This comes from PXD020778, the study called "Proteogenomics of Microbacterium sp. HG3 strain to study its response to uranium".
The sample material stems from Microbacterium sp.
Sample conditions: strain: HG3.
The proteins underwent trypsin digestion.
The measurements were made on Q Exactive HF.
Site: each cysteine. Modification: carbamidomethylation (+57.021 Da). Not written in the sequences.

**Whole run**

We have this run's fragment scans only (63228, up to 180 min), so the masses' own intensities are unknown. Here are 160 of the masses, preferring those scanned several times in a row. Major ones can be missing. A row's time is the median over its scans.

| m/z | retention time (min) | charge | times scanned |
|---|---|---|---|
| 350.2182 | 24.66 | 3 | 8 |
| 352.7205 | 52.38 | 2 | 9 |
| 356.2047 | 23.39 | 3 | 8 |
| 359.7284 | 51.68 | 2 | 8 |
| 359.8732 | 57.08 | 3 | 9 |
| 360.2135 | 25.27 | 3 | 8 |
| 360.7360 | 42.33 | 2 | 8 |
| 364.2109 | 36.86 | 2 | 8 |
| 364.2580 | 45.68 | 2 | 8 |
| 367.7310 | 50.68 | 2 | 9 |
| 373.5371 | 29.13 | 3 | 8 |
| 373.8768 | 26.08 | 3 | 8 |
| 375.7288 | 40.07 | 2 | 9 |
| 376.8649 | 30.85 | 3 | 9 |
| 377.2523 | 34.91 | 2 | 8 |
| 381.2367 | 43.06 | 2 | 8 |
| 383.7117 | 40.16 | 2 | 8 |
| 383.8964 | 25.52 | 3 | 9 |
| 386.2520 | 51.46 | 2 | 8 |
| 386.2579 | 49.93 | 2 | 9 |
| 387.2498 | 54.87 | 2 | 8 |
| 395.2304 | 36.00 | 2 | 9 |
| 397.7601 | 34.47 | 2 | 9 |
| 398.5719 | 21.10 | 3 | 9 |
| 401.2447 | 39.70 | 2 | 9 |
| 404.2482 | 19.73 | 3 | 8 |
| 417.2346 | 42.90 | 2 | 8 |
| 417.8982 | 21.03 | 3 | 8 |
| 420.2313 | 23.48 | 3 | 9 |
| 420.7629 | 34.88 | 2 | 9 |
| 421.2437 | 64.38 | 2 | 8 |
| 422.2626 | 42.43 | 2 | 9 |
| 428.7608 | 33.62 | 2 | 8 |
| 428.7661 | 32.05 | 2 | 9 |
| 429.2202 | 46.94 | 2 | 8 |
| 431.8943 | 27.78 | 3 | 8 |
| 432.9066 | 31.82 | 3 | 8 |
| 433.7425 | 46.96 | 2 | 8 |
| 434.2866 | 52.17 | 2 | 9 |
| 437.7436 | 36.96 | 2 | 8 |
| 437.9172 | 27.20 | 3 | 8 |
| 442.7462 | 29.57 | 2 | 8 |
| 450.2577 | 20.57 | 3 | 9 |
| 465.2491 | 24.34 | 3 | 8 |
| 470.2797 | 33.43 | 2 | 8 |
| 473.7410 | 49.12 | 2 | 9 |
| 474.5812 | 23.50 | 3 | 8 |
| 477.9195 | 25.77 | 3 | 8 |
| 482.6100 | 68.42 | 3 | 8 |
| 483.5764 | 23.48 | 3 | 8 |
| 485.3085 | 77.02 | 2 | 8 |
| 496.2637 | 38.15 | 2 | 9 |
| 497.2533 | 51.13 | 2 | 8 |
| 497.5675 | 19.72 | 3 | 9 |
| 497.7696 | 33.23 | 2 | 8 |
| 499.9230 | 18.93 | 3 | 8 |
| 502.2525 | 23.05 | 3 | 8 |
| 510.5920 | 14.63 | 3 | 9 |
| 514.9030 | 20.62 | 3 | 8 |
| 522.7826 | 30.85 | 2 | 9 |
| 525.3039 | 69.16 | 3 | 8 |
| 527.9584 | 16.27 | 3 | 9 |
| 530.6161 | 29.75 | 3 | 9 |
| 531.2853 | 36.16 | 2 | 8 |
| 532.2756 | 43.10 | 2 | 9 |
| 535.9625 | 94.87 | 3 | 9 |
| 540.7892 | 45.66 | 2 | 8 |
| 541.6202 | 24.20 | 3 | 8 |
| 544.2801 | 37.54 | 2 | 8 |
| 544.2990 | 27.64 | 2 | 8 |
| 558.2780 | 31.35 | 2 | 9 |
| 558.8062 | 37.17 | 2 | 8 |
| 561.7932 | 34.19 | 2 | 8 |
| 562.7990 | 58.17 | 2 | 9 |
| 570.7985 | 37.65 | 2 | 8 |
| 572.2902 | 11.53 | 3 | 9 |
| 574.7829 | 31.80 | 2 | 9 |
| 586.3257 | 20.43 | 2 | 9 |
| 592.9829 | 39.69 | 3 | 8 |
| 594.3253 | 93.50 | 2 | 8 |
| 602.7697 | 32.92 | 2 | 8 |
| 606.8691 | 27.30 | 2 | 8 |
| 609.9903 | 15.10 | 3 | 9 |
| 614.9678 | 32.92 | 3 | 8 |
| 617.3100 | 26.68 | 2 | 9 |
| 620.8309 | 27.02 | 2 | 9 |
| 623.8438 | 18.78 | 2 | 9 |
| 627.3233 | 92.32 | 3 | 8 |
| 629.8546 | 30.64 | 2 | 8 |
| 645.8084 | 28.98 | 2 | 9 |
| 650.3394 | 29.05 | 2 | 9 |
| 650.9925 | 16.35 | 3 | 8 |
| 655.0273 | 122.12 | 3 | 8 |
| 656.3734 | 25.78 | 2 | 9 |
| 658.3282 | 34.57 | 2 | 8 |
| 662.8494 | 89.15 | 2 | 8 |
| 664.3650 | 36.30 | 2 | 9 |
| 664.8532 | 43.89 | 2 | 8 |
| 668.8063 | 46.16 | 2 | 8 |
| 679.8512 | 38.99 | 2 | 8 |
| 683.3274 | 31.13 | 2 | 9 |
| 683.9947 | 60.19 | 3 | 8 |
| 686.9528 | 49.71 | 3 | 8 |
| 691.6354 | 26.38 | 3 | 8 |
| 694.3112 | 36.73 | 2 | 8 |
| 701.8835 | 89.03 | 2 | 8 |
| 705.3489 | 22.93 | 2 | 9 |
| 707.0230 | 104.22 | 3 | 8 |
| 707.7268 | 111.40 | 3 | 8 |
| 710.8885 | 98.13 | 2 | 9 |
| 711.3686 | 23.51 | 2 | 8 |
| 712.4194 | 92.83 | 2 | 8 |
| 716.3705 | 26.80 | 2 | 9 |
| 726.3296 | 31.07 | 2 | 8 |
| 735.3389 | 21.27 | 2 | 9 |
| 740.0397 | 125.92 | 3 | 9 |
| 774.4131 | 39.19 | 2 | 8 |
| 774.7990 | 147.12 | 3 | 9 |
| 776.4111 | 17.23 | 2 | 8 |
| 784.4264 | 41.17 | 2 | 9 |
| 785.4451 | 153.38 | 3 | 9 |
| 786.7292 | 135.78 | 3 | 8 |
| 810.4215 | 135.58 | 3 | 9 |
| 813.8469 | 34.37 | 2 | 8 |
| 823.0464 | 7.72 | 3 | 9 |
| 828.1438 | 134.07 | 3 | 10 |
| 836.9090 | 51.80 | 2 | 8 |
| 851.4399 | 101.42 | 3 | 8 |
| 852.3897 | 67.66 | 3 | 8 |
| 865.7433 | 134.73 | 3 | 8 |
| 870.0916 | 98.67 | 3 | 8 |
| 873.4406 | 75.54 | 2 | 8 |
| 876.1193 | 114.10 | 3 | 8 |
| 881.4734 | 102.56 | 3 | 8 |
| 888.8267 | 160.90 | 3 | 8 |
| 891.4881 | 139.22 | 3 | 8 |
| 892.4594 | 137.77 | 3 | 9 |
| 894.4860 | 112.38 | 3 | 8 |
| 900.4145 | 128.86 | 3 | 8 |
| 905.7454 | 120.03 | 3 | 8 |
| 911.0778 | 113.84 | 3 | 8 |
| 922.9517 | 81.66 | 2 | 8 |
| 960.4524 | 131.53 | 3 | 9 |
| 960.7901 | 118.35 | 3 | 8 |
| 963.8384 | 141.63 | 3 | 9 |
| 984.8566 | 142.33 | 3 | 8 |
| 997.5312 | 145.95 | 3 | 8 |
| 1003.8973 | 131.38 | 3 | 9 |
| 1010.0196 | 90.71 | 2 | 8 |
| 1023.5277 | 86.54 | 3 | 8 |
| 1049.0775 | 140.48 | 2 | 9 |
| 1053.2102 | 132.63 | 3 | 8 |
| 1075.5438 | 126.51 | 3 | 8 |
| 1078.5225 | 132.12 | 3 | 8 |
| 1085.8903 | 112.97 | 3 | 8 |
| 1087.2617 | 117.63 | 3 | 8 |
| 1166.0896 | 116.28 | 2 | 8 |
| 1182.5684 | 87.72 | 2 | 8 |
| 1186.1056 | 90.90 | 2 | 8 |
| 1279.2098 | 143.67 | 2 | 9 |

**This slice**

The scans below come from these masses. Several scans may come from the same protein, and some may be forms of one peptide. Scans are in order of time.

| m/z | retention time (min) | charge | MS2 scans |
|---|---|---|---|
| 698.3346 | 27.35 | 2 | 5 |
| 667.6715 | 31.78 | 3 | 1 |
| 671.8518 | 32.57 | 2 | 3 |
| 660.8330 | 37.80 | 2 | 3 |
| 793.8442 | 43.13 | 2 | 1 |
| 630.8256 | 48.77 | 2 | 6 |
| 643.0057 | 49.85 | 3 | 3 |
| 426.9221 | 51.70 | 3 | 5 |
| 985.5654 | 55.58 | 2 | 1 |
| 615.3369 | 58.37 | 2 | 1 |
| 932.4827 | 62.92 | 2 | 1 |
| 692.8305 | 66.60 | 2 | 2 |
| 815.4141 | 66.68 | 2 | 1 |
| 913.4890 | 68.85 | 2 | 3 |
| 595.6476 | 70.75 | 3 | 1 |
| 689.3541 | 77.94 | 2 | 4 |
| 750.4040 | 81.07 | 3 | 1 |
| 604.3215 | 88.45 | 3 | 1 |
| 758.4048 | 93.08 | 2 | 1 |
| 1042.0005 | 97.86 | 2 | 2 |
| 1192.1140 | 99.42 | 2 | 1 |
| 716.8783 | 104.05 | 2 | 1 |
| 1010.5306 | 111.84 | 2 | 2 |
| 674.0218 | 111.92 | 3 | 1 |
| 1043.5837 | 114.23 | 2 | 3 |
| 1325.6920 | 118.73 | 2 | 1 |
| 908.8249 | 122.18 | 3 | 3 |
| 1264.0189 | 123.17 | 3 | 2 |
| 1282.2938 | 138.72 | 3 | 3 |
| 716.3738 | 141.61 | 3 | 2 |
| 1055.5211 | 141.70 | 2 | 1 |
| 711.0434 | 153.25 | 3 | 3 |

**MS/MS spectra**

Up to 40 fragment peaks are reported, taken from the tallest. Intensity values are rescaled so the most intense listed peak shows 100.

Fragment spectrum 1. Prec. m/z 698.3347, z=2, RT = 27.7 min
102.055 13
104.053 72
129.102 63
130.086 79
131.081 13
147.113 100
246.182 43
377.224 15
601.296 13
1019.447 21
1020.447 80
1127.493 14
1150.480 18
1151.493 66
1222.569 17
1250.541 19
Interpreted peaks:
147.113	y1
246.182	y2
377.224	y3
601.296	b5
1019.447	b9
1150.480	b10
129.102	y1-H2O
130.086	y1-NH3
102.055	imm(E)
104.053	imm(M)
Shortlist:
1) IRDTDMASEMVK (90%)
Source protein: Flagellin (F6W70_14100, A0AAD3X1E7, Microbacterium maritypicum)

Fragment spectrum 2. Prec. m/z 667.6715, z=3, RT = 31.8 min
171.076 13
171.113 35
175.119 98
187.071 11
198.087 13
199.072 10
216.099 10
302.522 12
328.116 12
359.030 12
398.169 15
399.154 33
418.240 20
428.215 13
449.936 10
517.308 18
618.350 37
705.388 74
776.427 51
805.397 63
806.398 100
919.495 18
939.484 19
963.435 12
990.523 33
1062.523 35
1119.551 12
Interpreted peaks:
175.119	y1
418.240	y3
517.308	y4
618.350	y5
705.388	y6
776.427	y7
939.484	y8
171.113	b2
428.215	b4
963.435	b8
1062.523	b9
187.071	int. GE
Shortlist:
1) LGEQKYEDVYASTVKDR (99%)

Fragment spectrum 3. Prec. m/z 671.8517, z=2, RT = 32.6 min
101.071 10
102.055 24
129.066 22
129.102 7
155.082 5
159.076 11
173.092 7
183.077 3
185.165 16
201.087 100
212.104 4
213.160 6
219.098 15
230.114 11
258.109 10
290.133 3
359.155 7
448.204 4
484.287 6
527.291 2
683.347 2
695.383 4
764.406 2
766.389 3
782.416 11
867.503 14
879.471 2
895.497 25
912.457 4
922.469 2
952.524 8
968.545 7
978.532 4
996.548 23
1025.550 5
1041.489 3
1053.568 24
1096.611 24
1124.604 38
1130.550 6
Interpreted peaks:
219.098	y2
290.133	y3
448.204	y5
1130.550	y11
213.160	b2
484.287	b4
695.383	b6
782.416	b7
895.497	b8
996.548	b9
1053.568	b10
527.291	b10++
1124.604	b11
201.087	y2-H2O
764.406	b7-H2O
978.532	b9-H2O
185.165	a2
867.503	a8
1096.611	a11
101.071	int. GA-CO
129.066	int. GA
159.076	int. TG
212.104	int. PN
230.114	int. TGA
258.109	int. GAE
359.155	int. TGAE
102.055	imm(E)
Shortlist:
1) VLDRPNSLTGAEA (99%)
Source protein: Alpha-ketoacid dehydrogenase subunit beta (NMQ05_09280, A0ACD4B147, Microbacterium maritypicum)

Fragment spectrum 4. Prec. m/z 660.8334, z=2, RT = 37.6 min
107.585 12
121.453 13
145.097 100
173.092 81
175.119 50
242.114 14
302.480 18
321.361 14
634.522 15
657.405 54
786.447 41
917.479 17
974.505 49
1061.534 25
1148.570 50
Interpreted peaks:
175.119	y1
657.405	y6
786.447	y7
917.479	y8
974.505	y9
1061.534	y10
1148.570	y11
173.092	b2
242.114	b3-H2O
145.097	a2
Shortlist:
1) TASSGMEALQVAR (99%)
Source protein: Response regulator transcription factor (F6W70_14955, A0AAD3X1P4, Microbacterium maritypicum)

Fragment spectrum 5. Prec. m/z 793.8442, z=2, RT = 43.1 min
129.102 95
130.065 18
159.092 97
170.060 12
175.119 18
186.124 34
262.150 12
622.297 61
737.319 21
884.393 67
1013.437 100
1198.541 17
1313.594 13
Interpreted peaks:
175.119	y1
262.150	y2
622.297	y5
737.319	y6
884.393	y7
1013.437	y8
1198.541	y10
1313.594	y11
186.124	int. GK
159.092	imm(W)
Shortlist:
1) WSDGKEFDSSWSR (99%)

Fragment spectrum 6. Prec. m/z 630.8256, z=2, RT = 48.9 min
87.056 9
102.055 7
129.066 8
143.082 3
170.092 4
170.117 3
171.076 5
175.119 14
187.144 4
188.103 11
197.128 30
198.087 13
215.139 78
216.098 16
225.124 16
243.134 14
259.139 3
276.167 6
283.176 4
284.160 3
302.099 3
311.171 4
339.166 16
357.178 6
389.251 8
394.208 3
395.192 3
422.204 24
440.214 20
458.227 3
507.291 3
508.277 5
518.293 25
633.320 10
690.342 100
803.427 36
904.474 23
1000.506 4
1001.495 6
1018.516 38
Interpreted peaks:
175.119	y1
276.167	y2
389.251	y3
518.293	y4
633.320	y5
690.342	y6
803.427	y7
904.474	y8
1018.516	y9
243.134	b2
357.178	b3
458.227	b4
259.139	y2-NH3
1000.506	y9-H2O
1001.495	y9-NH3
225.124	b2-H2O
339.166	b3-H2O
440.214	b4-H2O
102.055	a1
215.139	a2
188.103	int. NT-CO
198.087	int. NT-H2O
216.098	int. NT
302.099	int. GDE
87.056	imm(N)
Shortlist:
1) EINTLGDELTR (99%)
Source protein: Flagellin (F6W70_14100, A0AAD3X1E7, Microbacterium maritypicum)

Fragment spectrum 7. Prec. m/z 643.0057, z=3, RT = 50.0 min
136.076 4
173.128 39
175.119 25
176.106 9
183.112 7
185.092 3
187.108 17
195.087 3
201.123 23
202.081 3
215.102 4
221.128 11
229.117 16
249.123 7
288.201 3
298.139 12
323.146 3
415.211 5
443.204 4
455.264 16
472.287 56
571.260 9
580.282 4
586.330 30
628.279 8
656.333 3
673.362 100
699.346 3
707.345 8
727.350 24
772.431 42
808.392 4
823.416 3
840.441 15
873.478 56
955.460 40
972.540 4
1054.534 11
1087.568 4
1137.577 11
Interpreted peaks:
175.119	y1
288.201	y2
472.287	y4
586.330	y5
673.362	y6
772.431	y7
873.478	y8
972.540	y9
1087.568	y10
249.123	b2
443.204	b4
571.260	b5
628.279	b6
727.350	b7
840.441	b8
955.460	b9
1054.534	b10
455.264	y4-NH3
656.333	y6-NH3
823.416	b8-NH3
1137.577	b11-H2O
221.128	a2
415.211	a4
173.128	int. VT-CO
183.112	int. VT-H2O
185.092	int. PS
187.108	int. VS
195.087	int. GH
201.123	int. VT
202.081	int. SN
215.102	int. DV
229.117	int. LD
323.146	int. GHQ
Shortlist:
1) FTGHQGVLDVTVSNPSIR (99%)

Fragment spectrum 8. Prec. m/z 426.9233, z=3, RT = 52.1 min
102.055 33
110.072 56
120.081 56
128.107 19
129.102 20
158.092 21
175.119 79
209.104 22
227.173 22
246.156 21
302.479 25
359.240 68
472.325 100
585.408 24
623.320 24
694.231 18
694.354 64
Interpreted peaks:
175.119	y1
246.156	y2
359.240	y3
472.325	y4
585.408	y5
209.104	b2
623.320	b6
694.354	b7
158.092	y1-NH3
102.055	imm(E)
110.072	imm(H)
Shortlist:
1) HAIATEALLLAR (99%)

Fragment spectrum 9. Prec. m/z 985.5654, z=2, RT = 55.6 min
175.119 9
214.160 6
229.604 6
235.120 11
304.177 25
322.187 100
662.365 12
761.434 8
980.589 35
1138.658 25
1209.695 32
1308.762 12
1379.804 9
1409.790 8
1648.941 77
Interpreted peaks:
175.119	y1
980.589	y10
1138.658	y12
1209.695	y13
1308.762	y14
1379.804	y15
1648.941	y18
322.187	b3
662.365	b7
761.434	b8
304.177	b3-H2O
235.120	int. HP
Shortlist:
1) ALHPTAAVAGTPTPAAIAAIR (90%)

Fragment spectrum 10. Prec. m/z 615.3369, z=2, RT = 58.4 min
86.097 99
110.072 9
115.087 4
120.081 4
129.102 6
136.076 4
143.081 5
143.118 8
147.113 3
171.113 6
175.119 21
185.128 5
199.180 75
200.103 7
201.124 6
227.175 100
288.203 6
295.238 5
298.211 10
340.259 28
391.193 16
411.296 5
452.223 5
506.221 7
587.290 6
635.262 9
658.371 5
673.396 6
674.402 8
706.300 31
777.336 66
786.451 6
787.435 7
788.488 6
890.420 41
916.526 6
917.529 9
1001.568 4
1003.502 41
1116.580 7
Interpreted peaks:
175.119	y1
391.193	y3
506.221	y4
635.262	y5
706.300	y6
777.336	y7
890.420	y8
1003.502	y9
1116.580	y10
227.175	b2
340.259	b3
199.180	a2
115.087	int. AA-CO
143.081	int. AA
185.128	int. LA
298.211	int. LLA
411.296	int. LLLA
86.097	imm(L/I)
Shortlist:
1) ILLLAAEDSER (90%)
Source protein: ATP-dependent Clp protease proteolytic subunit (NMQ05_07515, A0ACD4B9Y4, Microbacterium maritypicum)

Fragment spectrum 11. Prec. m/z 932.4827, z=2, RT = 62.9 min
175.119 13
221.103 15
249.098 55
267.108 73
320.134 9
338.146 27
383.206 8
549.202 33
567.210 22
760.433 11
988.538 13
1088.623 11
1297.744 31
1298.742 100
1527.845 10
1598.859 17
Interpreted peaks:
175.119	y1
760.433	y7
988.538	y9
1297.744	y12
267.108	b2
338.146	b3
567.210	b5
249.098	b2-H2O
320.134	b3-H2O
549.202	b5-H2O
Shortlist:
1) EHANDPIVLDVQGLSTR (90%)

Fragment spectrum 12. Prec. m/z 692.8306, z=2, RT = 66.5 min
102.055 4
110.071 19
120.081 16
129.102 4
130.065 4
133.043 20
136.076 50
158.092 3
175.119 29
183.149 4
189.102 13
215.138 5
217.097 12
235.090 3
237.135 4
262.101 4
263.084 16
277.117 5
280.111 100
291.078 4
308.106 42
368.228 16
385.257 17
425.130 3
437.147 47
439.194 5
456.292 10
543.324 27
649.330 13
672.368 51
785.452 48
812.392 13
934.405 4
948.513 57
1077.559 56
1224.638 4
Interpreted peaks:
175.119	y1
385.257	y3
456.292	y4
543.324	y5
672.368	y6
785.452	y7
948.513	y8
1077.559	y9
1224.638	y10
308.106	b2
437.147	b3
158.092	y1-NH3
368.228	y3-NH3
133.043	a1
280.111	a2
277.117	int. FE
102.055	imm(E)
120.081	imm(F)
136.076	imm(Y)
Shortlist:
1) CFEYLESAPLR (99%)
Source protein: Alpha-ketoacid dehydrogenase subunit beta (NMQ05_09280, A0ACD4B147, Microbacterium maritypicum)

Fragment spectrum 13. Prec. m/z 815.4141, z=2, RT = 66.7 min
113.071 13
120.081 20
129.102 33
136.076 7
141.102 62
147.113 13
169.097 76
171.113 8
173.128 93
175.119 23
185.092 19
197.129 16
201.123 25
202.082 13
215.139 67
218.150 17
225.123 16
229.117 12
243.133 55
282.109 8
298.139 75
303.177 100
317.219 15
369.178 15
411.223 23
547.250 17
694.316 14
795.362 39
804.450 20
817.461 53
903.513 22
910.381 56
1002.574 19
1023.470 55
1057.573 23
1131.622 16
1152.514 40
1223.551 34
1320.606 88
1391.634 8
Interpreted peaks: -
Shortlist: no confident match

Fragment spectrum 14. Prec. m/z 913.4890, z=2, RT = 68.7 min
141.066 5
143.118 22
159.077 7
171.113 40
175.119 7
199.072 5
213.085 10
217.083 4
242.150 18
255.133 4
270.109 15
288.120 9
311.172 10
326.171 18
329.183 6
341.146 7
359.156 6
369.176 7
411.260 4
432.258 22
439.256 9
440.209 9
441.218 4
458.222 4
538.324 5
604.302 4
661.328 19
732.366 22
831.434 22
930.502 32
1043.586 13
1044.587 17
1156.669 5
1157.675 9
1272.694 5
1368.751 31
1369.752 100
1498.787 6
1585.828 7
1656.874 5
Interpreted peaks:
175.119	y1
432.258	y4
604.302	y6
661.328	y7
732.366	y8
831.434	y9
930.502	y10
1043.586	y11
1156.669	y12
1368.751	y14
171.113	b2
242.150	b3
329.183	b4
458.222	b5
311.172	b4-H2O
143.118	a2
141.066	int. AS-H2O
159.077	int. AS
199.072	int. SE-H2O
213.085	int. PD
217.083	int. SE
270.109	int. ASE-H2O
288.120	int. ASE
326.171	int. PDL
439.256	int. PDLI
538.324	int. PDLIV
Shortlist:
1) AVASEPDLIVVAGGDGTVR (99%)

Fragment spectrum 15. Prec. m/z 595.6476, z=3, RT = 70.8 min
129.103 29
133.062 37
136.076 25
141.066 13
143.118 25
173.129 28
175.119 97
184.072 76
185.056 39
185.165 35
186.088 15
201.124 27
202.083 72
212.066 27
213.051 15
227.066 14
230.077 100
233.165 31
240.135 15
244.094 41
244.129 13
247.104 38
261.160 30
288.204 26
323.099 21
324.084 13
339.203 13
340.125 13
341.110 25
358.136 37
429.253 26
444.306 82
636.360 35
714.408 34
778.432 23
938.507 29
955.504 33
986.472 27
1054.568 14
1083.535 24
Interpreted peaks:
175.119	y1
288.204	y2
444.306	y3
429.253	y7++
636.360	y11++
714.408	y13++
778.432	y14++
230.077	b2
358.136	b3
955.504	y8-NH3
1054.568	y9-NH3
212.066	b2-H2O
213.051	b2-NH3
340.125	b3-H2O
341.110	b3-NH3
202.083	a2
173.129	int. SL-CO
186.088	int. QG
201.124	int. SL
244.094	int. DQ
244.129	int. GVS
Shortlist:
1) NDQGVSLVDQAVDRLR (90%)

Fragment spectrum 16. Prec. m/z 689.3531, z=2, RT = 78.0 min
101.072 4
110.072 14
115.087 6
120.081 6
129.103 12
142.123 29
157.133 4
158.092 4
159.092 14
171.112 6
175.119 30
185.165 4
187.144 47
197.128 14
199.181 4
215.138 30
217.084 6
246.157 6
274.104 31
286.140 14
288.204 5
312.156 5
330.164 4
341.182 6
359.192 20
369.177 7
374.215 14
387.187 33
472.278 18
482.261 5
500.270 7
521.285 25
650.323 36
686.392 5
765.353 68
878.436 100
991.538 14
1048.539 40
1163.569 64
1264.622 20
Interpreted peaks:
175.119	y1
246.157	y2
374.215	y4
521.285	y5
650.323	y6
765.353	y7
878.436	y8
1048.539	y10
1163.569	y11
1264.622	y12
215.138	b2
330.164	b3
387.187	b4
500.270	b5
158.092	y1-NH3
197.128	b2-H2O
312.156	b3-H2O
369.177	b4-H2O
482.261	b5-H2O
187.144	a2
359.192	a4
472.278	a5
171.112	int. GL
217.084	int. TD
274.104	int. TDG
286.140	int. DGL
120.081	imm(F)
Shortlist:
1) ITDGLLDEFGAAR (99%)
Source protein: Alpha-ketoacid dehydrogenase subunit beta (NMQ05_09280, A0ACD4B147, Microbacterium maritypicum)

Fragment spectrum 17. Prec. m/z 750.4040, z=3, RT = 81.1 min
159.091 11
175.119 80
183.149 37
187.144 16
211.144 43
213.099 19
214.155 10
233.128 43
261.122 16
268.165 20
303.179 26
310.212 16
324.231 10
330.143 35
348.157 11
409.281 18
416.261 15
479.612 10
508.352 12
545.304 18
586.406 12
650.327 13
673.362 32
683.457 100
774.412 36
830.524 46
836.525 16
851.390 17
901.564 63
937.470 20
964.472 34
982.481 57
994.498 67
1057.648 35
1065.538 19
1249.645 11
Interpreted peaks:
175.119	y1
303.179	y2
416.261	y3
545.304	y4
673.362	y5
774.412	y6
937.470	y7
994.498	y8
1065.538	y9
211.144	b2
324.231	b3
836.525	b9
183.149	a2
310.212	int. PLV
330.143	int. PYS-H2O
348.157	int. PYS
409.281	int. PLVV
508.352	int. PLVVV
Shortlist:
1) LPLVVVGSAPYSAGYTQEIQR picked at isotope +1 (99%)

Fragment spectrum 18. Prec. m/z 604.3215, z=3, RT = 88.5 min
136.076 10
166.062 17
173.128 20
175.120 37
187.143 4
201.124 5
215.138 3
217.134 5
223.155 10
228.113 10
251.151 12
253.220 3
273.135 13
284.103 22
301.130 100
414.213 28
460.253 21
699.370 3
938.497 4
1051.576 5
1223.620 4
Interpreted peaks:
175.120	y1
460.253	y4
699.370	y12++
301.130	b2
414.213	b3
273.135	a2
223.155	int. HL-CO
251.151	int. HL
136.076	imm(Y)
Shortlist:
1) YHLPDLDRLLDAVDR (90%)
Source protein: Alpha-ketoacid dehydrogenase subunit beta (NMQ05_09280, A0ACD4B147, Microbacterium maritypicum)

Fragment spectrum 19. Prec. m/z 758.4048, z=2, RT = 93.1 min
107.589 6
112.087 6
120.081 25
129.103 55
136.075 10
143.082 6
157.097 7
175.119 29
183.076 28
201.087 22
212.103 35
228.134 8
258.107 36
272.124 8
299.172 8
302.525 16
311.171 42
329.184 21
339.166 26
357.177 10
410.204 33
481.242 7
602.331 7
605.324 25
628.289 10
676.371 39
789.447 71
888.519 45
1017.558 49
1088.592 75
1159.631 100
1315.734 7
Interpreted peaks:
175.119	y1
605.324	y5
676.371	y6
789.447	y7
888.519	y8
1017.558	y9
1088.592	y10
1159.631	y11
1315.734	y13
201.087	b2
258.107	b3
357.177	b4
628.289	b7
183.076	b2-H2O
339.166	b4-H2O
410.204	b5-H2O
481.242	b6-H2O
329.184	a4
129.103	int. GV-CO
143.082	int. AA
157.097	int. GV
228.134	int. AGV
272.124	int. AAE
299.172	int. AGVA
112.087	imm(R-NH3)
Shortlist:
1) EAGVAAEVIASITER (99%)
Source protein: Alpha-ketoacid dehydrogenase subunit beta (NMQ05_09280, A0ACD4B147, Microbacterium maritypicum)

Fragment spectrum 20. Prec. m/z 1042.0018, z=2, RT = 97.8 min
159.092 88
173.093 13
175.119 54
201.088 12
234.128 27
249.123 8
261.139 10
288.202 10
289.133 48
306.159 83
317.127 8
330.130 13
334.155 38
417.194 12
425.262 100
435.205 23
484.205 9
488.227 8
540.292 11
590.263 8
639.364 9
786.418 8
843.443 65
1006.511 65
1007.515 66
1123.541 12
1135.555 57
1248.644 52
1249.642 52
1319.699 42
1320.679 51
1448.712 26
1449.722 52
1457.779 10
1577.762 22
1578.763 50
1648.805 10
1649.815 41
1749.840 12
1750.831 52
Interpreted peaks:
175.119	y1
288.202	y2
425.262	y3
540.292	y4
639.364	y5
786.418	y6
843.443	y7
1006.511	y8
1135.555	y9
1248.644	y10
1319.699	y11
1448.712	y12
1577.762	y13
1648.805	y14
1749.840	y15
334.155	b2
435.205	b3
417.194	b3-H2O
488.227	b4-H2O
306.159	a2
173.093	int. TA
201.088	int. AE
249.123	int. FT
330.130	int. AEE
159.092	imm(W)
1007.515	y8 isotope
1249.642	y10 isotope
Shortlist:
1) WFTAEEALEYGFVDHIR (99%)
Source protein: ATP-dependent Clp protease proteolytic subunit (NMQ05_07515, A0ACD4B9Y4, Microbacterium maritypicum)

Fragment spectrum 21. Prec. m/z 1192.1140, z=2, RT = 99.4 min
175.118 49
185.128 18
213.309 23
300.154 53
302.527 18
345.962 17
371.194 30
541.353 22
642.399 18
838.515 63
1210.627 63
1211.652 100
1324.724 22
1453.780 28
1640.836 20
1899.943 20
Interpreted peaks: -
Shortlist: not identified

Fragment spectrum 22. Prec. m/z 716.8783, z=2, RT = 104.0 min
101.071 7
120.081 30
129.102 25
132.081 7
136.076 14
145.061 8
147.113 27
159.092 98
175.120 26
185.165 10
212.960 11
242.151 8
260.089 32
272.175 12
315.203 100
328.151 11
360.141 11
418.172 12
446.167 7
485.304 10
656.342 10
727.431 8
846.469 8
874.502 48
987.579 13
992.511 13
Interpreted peaks:
147.113	y1
315.203	y3
485.304	y5
727.431	y7
874.502	y8
987.579	y9
145.061	b2
260.089	b3
446.167	b4
129.102	y1-H2O
418.172	a4
120.081	imm(F)
159.092	imm(W)
Shortlist:
1) SGDWLFEIGLPAK (99%)
Source protein: Glutaminase A (glsA, A0ACD4B344, Microbacterium maritypicum)

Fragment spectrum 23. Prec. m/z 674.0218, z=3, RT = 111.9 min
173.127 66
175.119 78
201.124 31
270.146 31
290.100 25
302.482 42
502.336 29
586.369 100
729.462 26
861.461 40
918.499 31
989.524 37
Interpreted peaks:
175.119	y1
586.369	y6
861.461	y9
989.524	y11
290.100	b3
173.127	int. SL-CO
201.124	int. SL
Shortlist:
1) SDSLPSLAFLGAGSMGGAILR (90%)

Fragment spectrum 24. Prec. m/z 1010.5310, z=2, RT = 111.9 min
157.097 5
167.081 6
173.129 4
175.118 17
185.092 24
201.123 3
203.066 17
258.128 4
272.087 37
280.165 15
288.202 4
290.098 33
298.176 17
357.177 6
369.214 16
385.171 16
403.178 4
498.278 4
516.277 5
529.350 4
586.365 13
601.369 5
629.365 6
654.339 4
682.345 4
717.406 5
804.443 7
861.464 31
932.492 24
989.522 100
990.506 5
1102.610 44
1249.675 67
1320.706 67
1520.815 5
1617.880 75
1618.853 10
The same neutral mass as scan 23, in a different charge state and at about the same time. Shared peaks include scan 23's b3, y1, y6, y9 and y11.
Interpreted peaks:
175.118	y1
288.202	y2
529.350	y5
586.365	y6
717.406	y7
804.443	y8
861.464	y9
932.492	y10
989.522	y11
1102.610	y12
1249.675	y13
1320.706	y14
1520.815	y16
1617.880	y17
203.066	b2
290.098	b3
403.178	b4
272.087	b3-H2O
385.171	b4-H2O
682.345	b7-H2O
157.097	int. PS-CO
167.081	int. PS-H2O
173.129	int. SL-CO
185.092	int. PS
201.123	int. SL
280.165	int. SLP-H2O
298.176	int. SLP
369.214	int. PSLA
516.277	int. PSLAF
629.365	int. PSLAFL
Shortlist:
1) SDSLPSLAFLGAGSMGGAILR (99%)

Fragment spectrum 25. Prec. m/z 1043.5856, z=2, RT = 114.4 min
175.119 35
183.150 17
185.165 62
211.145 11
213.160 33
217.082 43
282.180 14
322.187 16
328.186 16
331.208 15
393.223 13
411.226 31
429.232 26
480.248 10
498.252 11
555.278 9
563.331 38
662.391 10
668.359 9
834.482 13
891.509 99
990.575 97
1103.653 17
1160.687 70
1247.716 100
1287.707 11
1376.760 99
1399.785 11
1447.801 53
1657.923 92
Interpreted peaks:
175.119	y1
322.187	y2
393.223	y3
563.331	y5
662.391	y6
834.482	y8
891.509	y9
990.575	y10
1103.653	y11
1160.687	y12
1247.716	y13
1376.760	y14
1447.801	y15
1657.923	y17
213.160	b2
328.186	b3
429.232	b4
411.226	b4-H2O
185.165	a2
183.150	int. PL-CO
211.145	int. PL
217.082	int. DT
282.180	int. PLA
555.278	int. PLAESG
Shortlist:
1) VIDTPLAESGIVGTAVGLAFR (99%)
Source protein: Alpha-ketoacid dehydrogenase subunit beta (NMQ05_09280, A0ACD4B147, Microbacterium maritypicum)

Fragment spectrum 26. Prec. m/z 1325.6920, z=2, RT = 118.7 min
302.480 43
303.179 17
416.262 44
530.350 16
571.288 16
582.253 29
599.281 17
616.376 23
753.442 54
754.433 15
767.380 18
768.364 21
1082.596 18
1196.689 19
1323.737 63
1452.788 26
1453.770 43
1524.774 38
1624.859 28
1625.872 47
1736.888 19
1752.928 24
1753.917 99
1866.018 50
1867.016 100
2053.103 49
Interpreted peaks:
303.179	y2
416.262	y3
616.376	y5
753.442	y6
1082.596	y9
1323.737	y12
1452.788	y13
1624.859	y15
1752.928	y16
1866.018	y17
599.281	b6
582.253	b6-NH3
767.380	b8-H2O
768.364	b8-NH3
571.288	a6
1625.872	y15 isotope
1867.016	y17 isotope
Shortlist:
1) NAQDGISVIQTAEGALTEVHSILQR (90%)
Source protein: Flagellin (F6W70_14100, A0AAD3X1E7, Microbacterium maritypicum)

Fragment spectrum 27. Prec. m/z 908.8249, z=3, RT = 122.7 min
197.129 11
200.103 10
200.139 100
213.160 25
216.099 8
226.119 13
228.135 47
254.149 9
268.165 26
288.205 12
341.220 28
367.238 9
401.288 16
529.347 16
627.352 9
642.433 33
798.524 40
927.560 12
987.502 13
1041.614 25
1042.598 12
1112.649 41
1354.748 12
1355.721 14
Interpreted peaks:
288.205	y2
401.288	y3
529.347	y4
642.433	y5
798.524	y7
927.560	y8
1041.614	y9
1112.649	y10
1354.748	y12
228.135	b2
341.220	b3
627.352	b6
987.502	b10
200.139	a2
200.103	int. QA
213.160	int. VL
216.099	int. SQ
Shortlist:
1) NILSQAGTAMLAQANQANQ[Deamidated]GVLQLLR (95%)
2) NILSQAGTAMLAQANQAN[Deamidated]QGVLQLLR (5%)
Too few site-determining ions to place the modification firmly.
Source protein: Flagellin (F6W70_14100, A0AAD3X1E7, Microbacterium maritypicum)

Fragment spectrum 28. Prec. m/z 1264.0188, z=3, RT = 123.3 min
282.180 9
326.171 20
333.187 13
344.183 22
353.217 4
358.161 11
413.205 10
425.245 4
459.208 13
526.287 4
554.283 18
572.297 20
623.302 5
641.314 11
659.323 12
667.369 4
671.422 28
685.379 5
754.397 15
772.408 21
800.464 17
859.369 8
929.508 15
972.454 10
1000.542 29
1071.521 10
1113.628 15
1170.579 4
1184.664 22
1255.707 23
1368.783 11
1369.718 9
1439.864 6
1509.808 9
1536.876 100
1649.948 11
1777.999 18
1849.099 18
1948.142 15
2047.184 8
Interpreted peaks:
333.187	y3
671.422	y6
800.464	y7
929.508	y8
1000.542	y9
1113.628	y10
1184.664	y11
1255.707	y12
1368.783	y13
1536.876	y15
1649.948	y16
1777.999	y18
1948.142	y20
2047.184	y21
1509.808	y31++
344.183	b3
572.297	b5
685.379	b6
772.408	b7
326.171	b3-H2O
554.283	b5-H2O
667.369	b6-H2O
754.397	b7-H2O
282.180	int. ALP
353.217	int. ALPA
358.161	int. ELD
413.205	int. DLSP
459.208	int. TELD
Shortlist:
1) LTELDLSPANYNGGGQIVVAGALPALAALAEEPLKGTR (90%)

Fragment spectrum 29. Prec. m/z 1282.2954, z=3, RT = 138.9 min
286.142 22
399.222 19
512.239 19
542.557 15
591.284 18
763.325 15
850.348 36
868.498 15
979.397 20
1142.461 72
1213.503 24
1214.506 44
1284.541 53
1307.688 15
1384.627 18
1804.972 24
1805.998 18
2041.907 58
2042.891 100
Interpreted peaks:
591.284	y5
763.325	y7
850.348	y8
979.397	y9
1142.461	y10
1213.503	y11
1284.541	y12
2041.907	y19
286.142	b3
399.222	b4
1307.688	b12
512.239	int. PAVED
Shortlist:
1) AVDLYGAFVKDQVGQLVPAVEDFVAAYESGDDETAR (90%)

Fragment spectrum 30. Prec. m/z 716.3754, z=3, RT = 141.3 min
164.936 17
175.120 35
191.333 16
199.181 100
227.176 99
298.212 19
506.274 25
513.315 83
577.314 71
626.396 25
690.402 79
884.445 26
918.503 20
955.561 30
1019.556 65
Interpreted peaks:
175.120	y1
506.274	y4
577.314	y5
690.402	y6
918.503	y8
1019.556	y9
227.176	b2
298.212	b3
884.445	b8
513.315	y5-CH4SO
626.396	y6-CH4SO
955.561	y9-CH4SO
199.181	a2
Shortlist:
1) ILAVDDEQMLTDLLAM[Oxidation]ALR (99%)
Source protein: Response regulator transcription factor (F6W70_14955, A0AAD3X1P4, Microbacterium maritypicum)

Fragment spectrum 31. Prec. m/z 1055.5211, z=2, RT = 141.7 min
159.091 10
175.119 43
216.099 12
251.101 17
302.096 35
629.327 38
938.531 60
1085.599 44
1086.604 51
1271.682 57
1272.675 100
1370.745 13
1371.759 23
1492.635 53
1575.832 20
Interpreted peaks:
175.119	y1
629.327	y5
938.531	y8
1085.599	y9
1271.682	y10
1370.745	y11
302.096	b3
159.091	imm(W)
1086.604	y9 isotope
Shortlist:
1) DADYAGFVWFPVLPELDR (90%)

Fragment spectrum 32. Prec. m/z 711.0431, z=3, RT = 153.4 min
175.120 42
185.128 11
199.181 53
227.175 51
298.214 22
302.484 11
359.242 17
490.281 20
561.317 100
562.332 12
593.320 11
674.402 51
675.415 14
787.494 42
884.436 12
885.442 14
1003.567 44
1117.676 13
Relative to scan 30, this peptide measures about 16.00 Da lighter. The peaks in common include that scan's b2, b3, b8 and y1. Shifted by that mass: scan 30's y4 to 490.281, y5 to 561.317, y6 to 674.402, y9 to 1003.567.
Interpreted peaks:
175.120	y1
359.242	y3
490.281	y4
561.317	y5
674.402	y6
787.494	y7
1003.567	y9
227.175	b2
298.214	b3
884.436	b8
199.181	a2
185.128	int. LA
Shortlist:
1) ILAVDDEQMLTDLLAMALR (99%)
Source protein: Response regulator transcription factor (F6W70_14955, A0AAD3X1P4, Microbacterium maritypicum)

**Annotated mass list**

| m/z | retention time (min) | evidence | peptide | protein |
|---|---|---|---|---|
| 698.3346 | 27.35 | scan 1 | IRDTDMASEMVK | Flagellin (A0AAD3X1E7) |
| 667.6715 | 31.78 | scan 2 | LGEQKYEDVYASTVKDR | - |
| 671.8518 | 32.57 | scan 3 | VLDRPNSLTGAEA | Alpha-ketoacid dehydrogenase subunit beta (A0ACD4B147) |
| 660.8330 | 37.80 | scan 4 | TASSGMEALQVAR | Response regulator transcription factor (A0AAD3X1P4) |
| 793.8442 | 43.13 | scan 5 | WSDGKEFDSSWSR | - |
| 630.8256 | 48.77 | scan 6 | EINTLGDELTR | Flagellin (A0AAD3X1E7) |
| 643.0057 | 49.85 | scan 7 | FTGHQGVLDVTVSNPSIR | - |
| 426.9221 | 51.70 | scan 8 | HAIATEALLLAR | - |
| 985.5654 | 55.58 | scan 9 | ALHPTAAVAGTPTPAAIAAIR | - |
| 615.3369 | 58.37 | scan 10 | ILLLAAEDSER | ATP-dependent Clp protease proteolytic subunit (A0ACD4B9Y4) |
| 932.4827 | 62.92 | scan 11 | EHANDPIVLDVQGLSTR | - |
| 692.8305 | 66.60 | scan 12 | CFEYLESAPLR | Alpha-ketoacid dehydrogenase subunit beta (A0ACD4B147) |
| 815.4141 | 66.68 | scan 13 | unknown | - |
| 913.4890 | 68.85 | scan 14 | AVASEPDLIVVAGGDGTVR | - |
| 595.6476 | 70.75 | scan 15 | NDQGVSLVDQAVDRLR | - |
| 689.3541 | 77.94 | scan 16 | ITDGLLDEFGAAR | Alpha-ketoacid dehydrogenase subunit beta (A0ACD4B147) |
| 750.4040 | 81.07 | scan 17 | LPLVVVGSAPYSAGYTQEIQR picked at isotope +1 | - |
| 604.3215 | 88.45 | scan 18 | YHLPDLDRLLDAVDR | Alpha-ketoacid dehydrogenase subunit beta (A0ACD4B147) |
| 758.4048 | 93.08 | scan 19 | EAGVAAEVIASITER | Alpha-ketoacid dehydrogenase subunit beta (A0ACD4B147) |
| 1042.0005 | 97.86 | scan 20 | WFTAEEALEYGFVDHIR | ATP-dependent Clp protease proteolytic subunit (A0ACD4B9Y4) |
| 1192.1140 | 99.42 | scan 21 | unknown | - |
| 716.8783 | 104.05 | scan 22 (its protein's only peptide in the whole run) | SGDWLFEIGLPAK | glsA (rests on one peptide) |
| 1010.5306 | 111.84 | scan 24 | SDSLPSLAFLGAGSMGGAILR | - |
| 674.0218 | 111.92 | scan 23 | SDSLPSLAFLGAGSMGGAILR | - |
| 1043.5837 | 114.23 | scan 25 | VIDTPLAESGIVGTAVGLAFR | Alpha-ketoacid dehydrogenase subunit beta (A0ACD4B147) |
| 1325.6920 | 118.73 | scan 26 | NAQDGISVIQTAEGALTEVHSILQR | Flagellin (A0AAD3X1E7) |
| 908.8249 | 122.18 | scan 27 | NILSQAGTAMLAQANQANQ[Deamidated]GVLQLLR (site uncertain) | Flagellin (A0AAD3X1E7) |
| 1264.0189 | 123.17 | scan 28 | LTELDLSPANYNGGGQIVVAGALPALAALAEEPLKGTR | - |
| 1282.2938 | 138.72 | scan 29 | AVDLYGAFVKDQVGQLVPAVEDFVAAYESGDDETAR | - |
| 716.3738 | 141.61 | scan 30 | ILAVDDEQMLTDLLAM[Oxidation]ALR | Response regulator transcription factor (A0AAD3X1P4) |
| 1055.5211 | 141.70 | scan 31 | DADYAGFVWFPVLPELDR | - |
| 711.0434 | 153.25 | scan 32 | ILAVDDEQMLTDLLAMALR | Response regulator transcription factor (A0AAD3X1P4) |

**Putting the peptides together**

- Scans 1, 6, 26 and 27: 4 peptides of Flagellin (F6W70_14100, A0AAD3X1E7, Microbacterium maritypicum). These scans cover residues 67-91, 115-125, 235-246 and 251-276 of its 276 residues.
- Scans 3, 12, 16, 18, 19 and 25: 6 peptides of Alpha-ketoacid dehydrogenase subunit beta (NMQ05_09280, A0ACD4B147, Microbacterium maritypicum). These scans cover residues 40-73, 268-293 and 309-336 of its 336 residues.
- Scans 4, 30 and 32: 2 peptides of Response regulator transcription factor (F6W70_14955, A0AAD3X1P4, Microbacterium maritypicum). These scans cover residues 18-36 and 44-56 of its 242 residues.
- Scans 10 and 20: 2 peptides of ATP-dependent Clp protease proteolytic subunit (NMQ05_07515, A0ACD4B9Y4, Microbacterium maritypicum). These scans cover residues 39-49 and 165-181 of its 198 residues.